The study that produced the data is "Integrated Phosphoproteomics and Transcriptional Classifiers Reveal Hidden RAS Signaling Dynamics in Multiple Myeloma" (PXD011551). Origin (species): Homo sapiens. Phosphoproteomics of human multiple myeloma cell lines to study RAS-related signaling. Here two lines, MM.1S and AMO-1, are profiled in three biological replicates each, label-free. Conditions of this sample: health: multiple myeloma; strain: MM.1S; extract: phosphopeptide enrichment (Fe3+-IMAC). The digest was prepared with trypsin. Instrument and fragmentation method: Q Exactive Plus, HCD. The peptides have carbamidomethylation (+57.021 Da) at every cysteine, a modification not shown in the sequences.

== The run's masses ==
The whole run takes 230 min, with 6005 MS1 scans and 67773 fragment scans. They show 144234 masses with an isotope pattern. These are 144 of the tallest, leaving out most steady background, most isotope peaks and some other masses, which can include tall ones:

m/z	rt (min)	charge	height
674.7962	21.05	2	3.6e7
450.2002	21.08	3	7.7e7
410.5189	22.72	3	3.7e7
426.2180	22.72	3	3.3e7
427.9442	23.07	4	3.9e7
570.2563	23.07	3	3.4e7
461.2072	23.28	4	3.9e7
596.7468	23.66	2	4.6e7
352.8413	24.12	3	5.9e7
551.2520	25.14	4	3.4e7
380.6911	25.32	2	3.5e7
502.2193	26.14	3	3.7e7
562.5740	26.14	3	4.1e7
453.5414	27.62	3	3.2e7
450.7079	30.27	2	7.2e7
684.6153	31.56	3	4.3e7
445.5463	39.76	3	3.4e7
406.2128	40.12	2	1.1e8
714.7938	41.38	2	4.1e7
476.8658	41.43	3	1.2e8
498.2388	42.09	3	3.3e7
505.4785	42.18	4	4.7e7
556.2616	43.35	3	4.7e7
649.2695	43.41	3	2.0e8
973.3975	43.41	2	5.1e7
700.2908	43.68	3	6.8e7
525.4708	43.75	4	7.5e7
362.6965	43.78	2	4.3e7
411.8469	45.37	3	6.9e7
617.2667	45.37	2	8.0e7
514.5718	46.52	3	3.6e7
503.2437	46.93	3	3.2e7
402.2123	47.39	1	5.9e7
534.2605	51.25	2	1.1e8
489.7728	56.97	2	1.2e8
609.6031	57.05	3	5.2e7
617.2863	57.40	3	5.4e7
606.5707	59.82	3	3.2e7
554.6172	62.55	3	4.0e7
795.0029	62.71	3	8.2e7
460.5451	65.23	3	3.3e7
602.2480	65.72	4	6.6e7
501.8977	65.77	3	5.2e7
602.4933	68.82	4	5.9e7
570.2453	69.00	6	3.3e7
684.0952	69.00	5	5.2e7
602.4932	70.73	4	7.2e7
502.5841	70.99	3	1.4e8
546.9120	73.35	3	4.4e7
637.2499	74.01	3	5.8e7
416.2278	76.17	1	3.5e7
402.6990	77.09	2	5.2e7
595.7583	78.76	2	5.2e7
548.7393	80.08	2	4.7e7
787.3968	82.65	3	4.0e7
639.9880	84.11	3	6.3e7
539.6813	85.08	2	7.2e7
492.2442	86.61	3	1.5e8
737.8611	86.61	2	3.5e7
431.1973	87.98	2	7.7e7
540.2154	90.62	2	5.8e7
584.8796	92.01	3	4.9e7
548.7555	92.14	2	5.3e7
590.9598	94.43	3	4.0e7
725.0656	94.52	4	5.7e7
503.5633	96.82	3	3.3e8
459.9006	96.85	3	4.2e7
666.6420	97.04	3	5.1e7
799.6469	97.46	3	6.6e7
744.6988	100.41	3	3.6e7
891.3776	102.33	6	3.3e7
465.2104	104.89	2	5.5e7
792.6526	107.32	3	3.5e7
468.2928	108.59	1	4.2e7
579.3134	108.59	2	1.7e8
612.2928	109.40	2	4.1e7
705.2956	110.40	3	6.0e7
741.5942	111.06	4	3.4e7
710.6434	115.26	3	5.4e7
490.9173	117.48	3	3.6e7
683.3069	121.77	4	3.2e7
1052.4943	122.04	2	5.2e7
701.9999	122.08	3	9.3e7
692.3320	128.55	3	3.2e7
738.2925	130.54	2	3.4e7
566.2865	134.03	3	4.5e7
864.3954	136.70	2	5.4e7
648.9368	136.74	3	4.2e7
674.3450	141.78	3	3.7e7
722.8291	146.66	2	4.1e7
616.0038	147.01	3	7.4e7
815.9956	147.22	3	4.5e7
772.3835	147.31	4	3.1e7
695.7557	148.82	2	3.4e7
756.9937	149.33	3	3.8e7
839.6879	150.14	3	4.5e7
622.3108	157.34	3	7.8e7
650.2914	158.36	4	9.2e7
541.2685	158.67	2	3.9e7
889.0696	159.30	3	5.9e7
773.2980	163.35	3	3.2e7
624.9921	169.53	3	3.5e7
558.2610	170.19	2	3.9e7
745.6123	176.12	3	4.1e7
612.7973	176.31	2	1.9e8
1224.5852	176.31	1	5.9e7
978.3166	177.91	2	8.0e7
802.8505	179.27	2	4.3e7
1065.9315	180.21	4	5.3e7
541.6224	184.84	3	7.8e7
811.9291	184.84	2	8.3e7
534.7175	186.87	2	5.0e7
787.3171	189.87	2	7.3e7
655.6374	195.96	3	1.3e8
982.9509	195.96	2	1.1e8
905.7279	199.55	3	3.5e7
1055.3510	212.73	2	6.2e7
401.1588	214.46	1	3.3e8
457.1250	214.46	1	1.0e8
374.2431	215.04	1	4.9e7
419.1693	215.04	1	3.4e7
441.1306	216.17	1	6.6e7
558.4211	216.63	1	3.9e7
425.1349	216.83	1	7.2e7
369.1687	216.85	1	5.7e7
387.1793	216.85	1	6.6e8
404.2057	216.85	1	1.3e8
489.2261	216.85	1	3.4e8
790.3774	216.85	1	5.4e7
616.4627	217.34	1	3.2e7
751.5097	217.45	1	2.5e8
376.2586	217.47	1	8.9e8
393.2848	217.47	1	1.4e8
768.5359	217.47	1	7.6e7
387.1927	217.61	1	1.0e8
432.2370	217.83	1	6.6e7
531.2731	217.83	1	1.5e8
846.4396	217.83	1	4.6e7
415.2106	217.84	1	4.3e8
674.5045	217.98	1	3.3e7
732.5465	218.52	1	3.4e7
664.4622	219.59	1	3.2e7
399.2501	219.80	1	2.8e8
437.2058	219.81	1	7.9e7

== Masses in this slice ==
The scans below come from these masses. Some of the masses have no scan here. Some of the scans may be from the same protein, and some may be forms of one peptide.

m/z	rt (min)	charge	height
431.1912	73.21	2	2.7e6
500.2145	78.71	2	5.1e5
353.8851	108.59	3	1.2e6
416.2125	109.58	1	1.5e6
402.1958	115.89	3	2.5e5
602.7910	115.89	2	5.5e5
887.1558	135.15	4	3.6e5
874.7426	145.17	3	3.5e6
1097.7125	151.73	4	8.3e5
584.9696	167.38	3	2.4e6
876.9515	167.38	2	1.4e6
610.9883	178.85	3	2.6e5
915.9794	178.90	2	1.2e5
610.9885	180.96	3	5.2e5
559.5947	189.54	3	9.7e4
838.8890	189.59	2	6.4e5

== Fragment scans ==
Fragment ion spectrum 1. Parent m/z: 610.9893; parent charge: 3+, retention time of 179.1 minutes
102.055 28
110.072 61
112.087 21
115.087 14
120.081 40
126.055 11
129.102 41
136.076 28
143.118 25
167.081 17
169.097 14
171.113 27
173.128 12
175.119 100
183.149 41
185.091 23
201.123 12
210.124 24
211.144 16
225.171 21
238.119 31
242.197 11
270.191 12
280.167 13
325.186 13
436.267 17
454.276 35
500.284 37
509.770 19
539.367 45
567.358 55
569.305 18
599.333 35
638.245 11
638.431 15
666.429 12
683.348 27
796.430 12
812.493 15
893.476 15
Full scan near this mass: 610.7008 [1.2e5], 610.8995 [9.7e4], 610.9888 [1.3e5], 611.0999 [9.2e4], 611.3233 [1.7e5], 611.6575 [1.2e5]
Top candidate: RIPSIVSSPLNS[Phospho]PLDR
Match probability: 0.98
Not ruled out: nothing close
From: Nuclear pore complex protein Nup153 (NUP153, P49790)
Interpreted peaks:
  112.087 imm R-NH3
  175.119 y(1)
  242.197 a(2)
  270.191 b(2)
  325.186 internal PLN
  436.267 b(4)-H2O
  454.276 b(4)
  500.284 y(4)
  539.367 a(5)
  567.358 b(5)
  569.305 y(5)-H3PO4
  638.431 a(6)
  666.429 b(6)
  683.348 y(6)-H3PO4
  796.430 y(7)-H3PO4
  893.476 y(8)-H3PO4

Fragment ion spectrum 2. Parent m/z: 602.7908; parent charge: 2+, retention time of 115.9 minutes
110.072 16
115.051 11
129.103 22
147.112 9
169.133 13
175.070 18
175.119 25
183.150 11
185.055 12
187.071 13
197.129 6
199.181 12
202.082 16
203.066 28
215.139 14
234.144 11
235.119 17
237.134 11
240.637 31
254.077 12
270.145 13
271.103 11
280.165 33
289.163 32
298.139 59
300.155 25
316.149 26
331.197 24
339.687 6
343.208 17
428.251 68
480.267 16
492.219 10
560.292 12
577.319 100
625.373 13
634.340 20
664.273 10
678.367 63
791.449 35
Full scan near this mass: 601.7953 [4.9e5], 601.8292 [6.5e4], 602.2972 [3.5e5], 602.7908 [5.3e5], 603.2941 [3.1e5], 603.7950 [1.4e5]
Top candidate: DSLITPHVS[Phospho]R
Match probability: 0.99
Not ruled out: nothing close
From: E3 SUMO-protein ligase RanBP2 (RANBP2, P49792) (or a close relative)
Interpreted peaks:
  110.072 imm H
  175.070 a(2)
  175.119 y(1)
  185.055 b(2)-H2O
  197.129 internal IT-H2O
  203.066 b(2)
  215.139 internal IT
  235.119 internal PH
  237.134 internal HV
  289.163 y(5)-H3PO4 2+
  298.139 b(3)-H2O
  316.149 b(3)
  339.687 y(6)-H3PO4 2+
  343.208 y(3)-H3PO4
  480.267 y(4)-H3PO4
  577.319 y(5)-H3PO4
  678.367 y(6)-H3PO4
  791.449 y(7)-H3PO4

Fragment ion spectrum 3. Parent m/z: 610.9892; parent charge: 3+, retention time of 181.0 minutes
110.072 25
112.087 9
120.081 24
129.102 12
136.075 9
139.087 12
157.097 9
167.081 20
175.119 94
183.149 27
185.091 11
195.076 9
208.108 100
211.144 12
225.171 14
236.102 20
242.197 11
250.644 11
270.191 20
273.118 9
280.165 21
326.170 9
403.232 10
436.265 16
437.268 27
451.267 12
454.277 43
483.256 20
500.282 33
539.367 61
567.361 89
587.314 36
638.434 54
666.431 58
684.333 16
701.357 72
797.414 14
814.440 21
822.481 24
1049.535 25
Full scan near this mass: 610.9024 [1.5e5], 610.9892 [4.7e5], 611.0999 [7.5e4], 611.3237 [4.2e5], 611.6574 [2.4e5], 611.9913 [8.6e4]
The same precursor as scan 1, but 2 min later. A modification may sit on another residue here, which would move the fragments between the two sites. Recurring here: that scan's b(2), b(4), b(5), b(6), y(1) and y(4).
Top candidate: RIPSIVSS[Phospho]PLNSPLDR
Match probability: 0.65
Not ruled out: RIPSIVS[Phospho]SPLNSPLDR (0.35)
The site of the modification is ambiguous.
From: Nuclear pore complex protein Nup153 (NUP153, P49790)
Interpreted peaks for the first candidate:
  112.087 imm R-NH3
  157.097 internal PS-CO
  167.081 internal PS-H2O
  175.119 y(1)
  183.149 internal IP-CO
  185.091 internal PS
  211.144 internal IP
  242.197 a(2)
  250.644 y(4) 2+
  270.191 b(2)
  273.118 y(2)-NH3
  326.170 internal PLD
  403.232 y(3)
  436.265 b(4)-H2O
  454.277 b(4)
  483.256 y(4)-NH3
  500.282 y(4)
  539.367 a(5)
  567.361 b(5)
  587.314 y(5)
  638.434 a(6)
  666.431 b(6)
  684.333 y(6)-NH3
  701.357 y(6)
  797.414 y(7)-NH3
  814.440 y(7)
  822.481 b(8)-H3PO4

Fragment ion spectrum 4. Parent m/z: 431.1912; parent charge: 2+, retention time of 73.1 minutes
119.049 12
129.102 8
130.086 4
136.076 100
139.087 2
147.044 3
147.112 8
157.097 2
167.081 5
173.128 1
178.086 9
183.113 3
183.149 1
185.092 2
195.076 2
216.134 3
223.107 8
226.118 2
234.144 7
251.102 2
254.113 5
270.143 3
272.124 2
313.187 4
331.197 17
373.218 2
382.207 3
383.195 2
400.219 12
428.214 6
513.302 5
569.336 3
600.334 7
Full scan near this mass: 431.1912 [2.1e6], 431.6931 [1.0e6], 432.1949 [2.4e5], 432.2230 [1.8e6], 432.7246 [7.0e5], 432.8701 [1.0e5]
Top candidate: YSLS[Phospho]PSK
Match probability: 0.90
Not ruled out: nothing close
From: E3 SUMO-protein ligase RanBP2 (RANBP2, P49792) (or a close relative)
Interpreted peaks:
  129.102 y(1)-H2O
  130.086 y(1)-NH3
  136.076 imm Y
  147.112 y(1)
  157.097 internal PS-CO
  167.081 internal PS-H2O
  185.092 internal PS
  216.134 y(2)-H2O
  223.107 a(2)
  234.144 y(2)
  251.102 b(2)
  313.187 y(3)-H2O
  331.197 y(3)
  382.207 precursor-H3PO4 2+
  400.219 y(4)-H3PO4
  513.302 y(5)-H3PO4
  600.334 y(6)-H3PO4

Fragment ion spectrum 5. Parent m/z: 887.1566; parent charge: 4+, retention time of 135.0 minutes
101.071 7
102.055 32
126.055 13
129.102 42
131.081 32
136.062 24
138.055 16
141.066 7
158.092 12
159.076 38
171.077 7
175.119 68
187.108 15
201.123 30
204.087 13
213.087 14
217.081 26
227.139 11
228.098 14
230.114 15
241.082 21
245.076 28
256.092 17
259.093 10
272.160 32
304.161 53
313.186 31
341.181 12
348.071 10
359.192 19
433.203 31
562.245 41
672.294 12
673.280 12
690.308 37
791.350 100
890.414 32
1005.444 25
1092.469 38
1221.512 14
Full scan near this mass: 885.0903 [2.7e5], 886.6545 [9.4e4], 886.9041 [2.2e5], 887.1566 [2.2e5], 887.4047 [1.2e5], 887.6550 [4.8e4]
Top candidate: SALSPSKS[Phospho]PAKLNQSGTSVGTDEESDVTQEEER picked at isotope +2
Match probability: 0.45
Not ruled out: SALSPSKSPAKLNQS[Phospho]GTSVGTDEESDVTQEEER picked at isotope +2 (0.10); SALSPSKSPAKLNQSGTS[Phospho]VGTDEESDVTQEEER picked at isotope +2 (0.10); SALSPS[Phospho]KSPAKLNQSGTSVGTDEESDVTQEEER picked at isotope +2 (0.05)
The site of the modification is ambiguous.
From: E3 SUMO-protein ligase RanBP2 (RANBP2, P49792) (or a close relative), if the peptide is right
Interpreted peaks for the first candidate:
  101.071 imm Q
  102.055 imm E
  131.081 a(2)
  141.066 b(2)-H2O
  158.092 y(1)-NH3
  159.076 b(2)
  175.119 y(1)
  187.108 internal SV
  201.123 internal LS
  217.081 internal TD
  230.114 internal TQ
  241.082 internal EE-H2O
  245.076 internal DE
  259.093 internal EE
  272.160 b(3)
  304.161 y(2)
  313.186 internal PSK
  341.181 b(4)-H2O
  359.192 b(4)
  433.203 y(3)
  562.245 y(4)
  672.294 y(5)-H2O
  673.280 y(5)-NH3
  690.308 y(5)
  791.350 y(6)
  890.414 y(7)
  1005.444 y(8)
  1092.469 y(9)
  1221.512 y(10)

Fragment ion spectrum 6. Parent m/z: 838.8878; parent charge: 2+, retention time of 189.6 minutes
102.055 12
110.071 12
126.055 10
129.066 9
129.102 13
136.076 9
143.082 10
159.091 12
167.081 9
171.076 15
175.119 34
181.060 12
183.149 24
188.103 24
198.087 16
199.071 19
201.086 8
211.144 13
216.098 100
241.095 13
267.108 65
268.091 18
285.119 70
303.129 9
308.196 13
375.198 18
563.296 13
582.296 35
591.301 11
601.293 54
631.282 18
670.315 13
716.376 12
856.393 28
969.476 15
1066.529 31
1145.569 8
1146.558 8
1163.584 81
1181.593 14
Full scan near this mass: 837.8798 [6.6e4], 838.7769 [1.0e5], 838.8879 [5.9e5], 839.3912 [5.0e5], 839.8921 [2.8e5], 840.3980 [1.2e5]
Top candidate: NTSLPPLWS[Phospho]PEAER
Match probability: 0.99
Not ruled out: nothing close
From: Nuclear pore complex protein Nup153 (NUP153, P49790)
Interpreted peaks:
  102.055 imm E
  159.091 imm W
  175.119 y(1)
  183.149 internal LP-CO
  188.103 a(2)
  198.087 b(2)-H2O
  199.071 b(2)-NH3
  201.086 internal EA
  211.144 internal LP
  216.098 b(2)
  285.119 b(3)-H2O
  303.129 b(3)
  308.196 internal LPP
  375.198 y(3)
  582.296 y(10)-H3PO4 2+
  601.293 y(5)
  631.282 y(10) 2+
  670.315 y(6)-H3PO4
  856.393 y(7)-H3PO4
  969.476 y(8)-H3PO4
  1066.529 y(9)-H3PO4
  1163.584 y(10)-H3PO4

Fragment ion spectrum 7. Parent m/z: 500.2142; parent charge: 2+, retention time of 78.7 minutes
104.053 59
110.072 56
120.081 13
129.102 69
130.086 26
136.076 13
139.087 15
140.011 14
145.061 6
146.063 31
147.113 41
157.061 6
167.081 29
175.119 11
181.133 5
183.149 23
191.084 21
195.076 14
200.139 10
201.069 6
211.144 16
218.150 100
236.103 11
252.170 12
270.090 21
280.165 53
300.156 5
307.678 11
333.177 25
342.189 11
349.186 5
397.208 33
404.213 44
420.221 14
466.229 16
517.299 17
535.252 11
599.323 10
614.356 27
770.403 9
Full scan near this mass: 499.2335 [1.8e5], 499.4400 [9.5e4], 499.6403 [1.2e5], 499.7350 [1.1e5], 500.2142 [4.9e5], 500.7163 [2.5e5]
Top candidate: MSS[Phospho]PLADAK
Match probability: 0.75
Not ruled out: MS[Phospho]SPLADAK (0.20)
The site of the modification is ambiguous.
From: Nuclear pore complex protein Nup153 (NUP153, P49790)
Interpreted peaks for the first candidate:
  104.053 imm M
  129.102 y(1)-H2O
  130.086 y(1)-NH3
  147.113 y(1)
  183.149 internal PL-CO
  191.084 a(2)
  200.139 y(2)-H2O
  201.069 b(2)-H2O
  211.144 internal PL
  218.150 y(2)
  300.156 internal LAD
  307.678 y(6) 2+
  333.177 y(3)
  342.189 y(7)-H3PO4 2+
  397.208 internal PLAD
  404.213 y(4)
  517.299 y(5)
  614.356 y(6)
  770.403 y(8)-H3PO4

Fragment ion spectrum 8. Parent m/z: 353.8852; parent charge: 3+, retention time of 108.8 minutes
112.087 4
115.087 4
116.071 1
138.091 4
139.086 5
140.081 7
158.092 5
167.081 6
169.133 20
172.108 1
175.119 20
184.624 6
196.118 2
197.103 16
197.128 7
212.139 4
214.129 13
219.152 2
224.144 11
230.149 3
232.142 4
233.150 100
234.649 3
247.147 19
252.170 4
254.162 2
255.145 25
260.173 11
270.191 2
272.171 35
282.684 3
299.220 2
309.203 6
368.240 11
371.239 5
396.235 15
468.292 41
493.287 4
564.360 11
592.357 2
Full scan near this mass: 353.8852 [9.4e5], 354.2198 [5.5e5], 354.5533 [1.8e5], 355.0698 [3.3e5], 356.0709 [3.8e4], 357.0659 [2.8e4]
Top candidate: no peptide assigned

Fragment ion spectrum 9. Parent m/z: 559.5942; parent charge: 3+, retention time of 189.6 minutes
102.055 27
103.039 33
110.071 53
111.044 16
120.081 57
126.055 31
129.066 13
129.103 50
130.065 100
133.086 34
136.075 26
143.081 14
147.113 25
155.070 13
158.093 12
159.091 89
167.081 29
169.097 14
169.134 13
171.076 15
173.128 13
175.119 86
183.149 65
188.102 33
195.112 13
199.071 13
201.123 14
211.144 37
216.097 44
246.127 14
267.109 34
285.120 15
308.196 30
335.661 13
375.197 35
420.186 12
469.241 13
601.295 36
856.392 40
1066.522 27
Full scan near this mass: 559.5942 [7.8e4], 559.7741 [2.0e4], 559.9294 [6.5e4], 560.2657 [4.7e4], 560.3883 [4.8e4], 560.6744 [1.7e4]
The same neutral mass as scan 6, at another charge and at about the same time. The peaks in common include that scan's b(2), y(1), y(3) and y(5).
Top candidate: NTSLPPLWS[Phospho]PEAER
Match probability: 0.98
Not ruled out: nothing close
From: Nuclear pore complex protein Nup153 (NUP153, P49790)
Interpreted peaks:
  102.055 imm E
  158.093 y(1)-NH3
  159.091 imm W
  175.119 y(1)
  188.102 y(3) 2+
  199.071 b(2)-NH3
  216.097 b(2)
  285.120 b(3)-H2O
  308.196 internal LPP
  335.661 y(6)-H3PO4 2+
  375.197 y(3)
  601.295 y(5)
  856.392 y(7)-H3PO4
  1066.522 y(9)-H3PO4

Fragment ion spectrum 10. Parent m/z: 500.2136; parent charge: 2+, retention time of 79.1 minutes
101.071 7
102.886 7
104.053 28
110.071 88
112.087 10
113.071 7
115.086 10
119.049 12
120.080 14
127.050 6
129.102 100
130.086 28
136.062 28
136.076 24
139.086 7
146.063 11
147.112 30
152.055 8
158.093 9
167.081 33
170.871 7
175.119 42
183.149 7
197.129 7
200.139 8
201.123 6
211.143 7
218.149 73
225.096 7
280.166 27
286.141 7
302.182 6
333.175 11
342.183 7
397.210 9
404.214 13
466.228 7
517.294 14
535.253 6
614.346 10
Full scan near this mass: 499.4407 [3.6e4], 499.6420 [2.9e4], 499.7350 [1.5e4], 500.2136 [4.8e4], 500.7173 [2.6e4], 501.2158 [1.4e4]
Top candidate: MSS[Phospho]PLADAK
Match probability: 0.75
Not ruled out: MS[Phospho]SPLADAK (0.20)
The site of the modification is ambiguous.
From: Nuclear pore complex protein Nup153 (NUP153, P49790)
Interpreted peaks for the first candidate:
  104.053 imm M
  129.102 y(1)-H2O
  130.086 y(1)-NH3
  147.112 y(1)
  200.139 y(2)-H2O
  201.123 y(2)-NH3
  218.149 y(2)
  333.175 y(3)
  342.183 y(7)-H3PO4 2+
  397.210 internal PLAD
  404.214 y(4)
  517.294 y(5)
  614.346 y(6)

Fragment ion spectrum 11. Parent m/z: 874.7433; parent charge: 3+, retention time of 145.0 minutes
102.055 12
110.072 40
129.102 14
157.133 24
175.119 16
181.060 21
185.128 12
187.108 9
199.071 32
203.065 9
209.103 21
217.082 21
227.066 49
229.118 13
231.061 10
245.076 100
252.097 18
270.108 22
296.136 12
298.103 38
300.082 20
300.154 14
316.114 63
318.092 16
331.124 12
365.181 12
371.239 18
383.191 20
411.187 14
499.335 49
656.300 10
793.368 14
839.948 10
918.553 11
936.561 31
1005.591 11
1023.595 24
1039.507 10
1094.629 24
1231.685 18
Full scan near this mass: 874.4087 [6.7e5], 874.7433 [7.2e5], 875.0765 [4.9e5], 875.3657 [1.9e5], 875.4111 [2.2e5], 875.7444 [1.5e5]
Top candidate: EDALDDSVSSSSVHASPLASS[Phospho]PVRK picked at isotope +1
Match probability: 0.80
Not ruled out: EDALDDSVSSSSVHASPLAS[Phospho]SPVRK picked at isotope +1 (0.10)
The site of the modification is ambiguous.
From: E3 SUMO-protein ligase RanBP2 (RANBP2, P49792) (or a close relative)
Interpreted peaks for the first candidate:
  102.055 a(1)
  110.072 imm H
  129.102 y(1)-H2O
  157.133 internal AL-CO
  185.128 internal AL
  187.108 internal SV
  203.065 internal DS
  209.103 internal HA
  217.082 a(2)
  227.066 b(2)-H2O
  229.118 internal LD
  231.061 internal DD
  245.076 b(2)
  296.136 internal HAS
  298.103 b(3)-H2O
  300.082 internal DDS-H2O
  300.154 internal DAL
  316.114 b(3)
  318.092 internal DDS
  411.187 b(4)-H2O
  499.335 y(4)
  839.948 y(17)-H3PO4 2+
  936.561 y(9)-H3PO4
  1023.595 y(10)-H3PO4
  1039.507 y(20) 2+
  1094.629 y(11)-H3PO4
  1231.685 y(12)-H3PO4

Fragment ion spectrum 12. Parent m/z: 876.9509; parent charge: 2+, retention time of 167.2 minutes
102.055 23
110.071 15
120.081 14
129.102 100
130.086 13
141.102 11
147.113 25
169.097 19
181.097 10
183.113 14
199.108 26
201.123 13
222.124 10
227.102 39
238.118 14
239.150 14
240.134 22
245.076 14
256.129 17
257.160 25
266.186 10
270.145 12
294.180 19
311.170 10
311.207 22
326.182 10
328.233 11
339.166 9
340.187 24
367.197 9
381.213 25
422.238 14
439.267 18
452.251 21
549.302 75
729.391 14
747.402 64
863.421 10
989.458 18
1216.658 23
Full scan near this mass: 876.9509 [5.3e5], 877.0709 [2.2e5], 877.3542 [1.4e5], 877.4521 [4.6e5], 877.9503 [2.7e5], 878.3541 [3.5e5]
Top candidate: KQS[Phospho]LPATSIPTPASFK
Match probability: 0.98
Not ruled out: nothing close
From: E3 SUMO-protein ligase RanBP2 (RANBP2, P49792)
Interpreted peaks:
  120.081 imm F
  129.102 y(1)-H2O
  130.086 y(1)-NH3
  141.102 internal PA-CO
  147.113 y(1)
  169.097 internal PA
  181.097 internal PT-H2O
  183.113 internal SI-H2O
  199.108 internal PT
  201.123 internal SI
  238.118 internal PAS-H2O
  239.150 b(2)-H2O
  240.134 b(2)-NH3
  256.129 internal PAS
  257.160 b(2)
  270.145 internal PAT
  294.180 y(2)
  326.182 b(3)-H3PO4
  367.197 internal PTPA
  381.213 y(3)
  439.267 b(4)-H3PO4
  452.251 y(4)
  549.302 y(5)
  729.391 y(7)-H2O
  747.402 y(7)
  1216.658 y(12)

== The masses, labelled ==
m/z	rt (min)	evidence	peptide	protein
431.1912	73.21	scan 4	YSLS[Phospho]PSK	RANBP2 (or a close relative)
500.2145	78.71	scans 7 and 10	MSS[Phospho]PLADAK (site uncertain)	NUP153
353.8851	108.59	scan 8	unknown	-
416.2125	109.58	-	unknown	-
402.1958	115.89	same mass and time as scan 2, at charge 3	DSLITPHVS[Phospho]R	RANBP2 (or a close relative)
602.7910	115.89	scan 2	DSLITPHVS[Phospho]R	RANBP2 (or a close relative)
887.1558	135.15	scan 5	SALSPSKS[Phospho]PAKLNQSGTSVGTDEESDVTQEEER picked at isotope +2 (only a guess)	RANBP2 (or a close relative), if the peptide is right
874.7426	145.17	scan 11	EDALDDSVSSSSVHASPLASS[Phospho]PVRK picked at isotope +1 (site uncertain)	RANBP2 (or a close relative)
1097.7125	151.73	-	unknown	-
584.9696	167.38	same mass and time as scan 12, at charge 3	KQS[Phospho]LPATSIPTPASFK	RANBP2
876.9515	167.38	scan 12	KQS[Phospho]LPATSIPTPASFK	RANBP2
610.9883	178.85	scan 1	RIPSIVSSPLNS[Phospho]PLDR	NUP153
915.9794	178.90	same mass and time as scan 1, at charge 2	RIPSIVSSPLNS[Phospho]PLDR	NUP153
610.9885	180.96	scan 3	RIPSIVSS[Phospho]PLNSPLDR (site uncertain)	NUP153
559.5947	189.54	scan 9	NTSLPPLWS[Phospho]PEAER	NUP153
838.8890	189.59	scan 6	NTSLPPLWS[Phospho]PEAER	NUP153

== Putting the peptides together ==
- Scans 1, 3, 6, 7, 9 and 10: 3 peptides of Nuclear pore complex protein Nup153 (NUP153, P49790). These scans cover residues 201-214 and 318-342 of its 1475 residues.
- Scans 2, 4, 11 and 12: 4 peptides of E3 SUMO-protein ligase RanBP2 (RANBP2, P49792). These scans cover residues 785-791, 1507-1522, 2231-2255 and 2446-2455 of its 3224 residues. 3 of the peptides could also come from a close relative. Scan 5 may belong here too.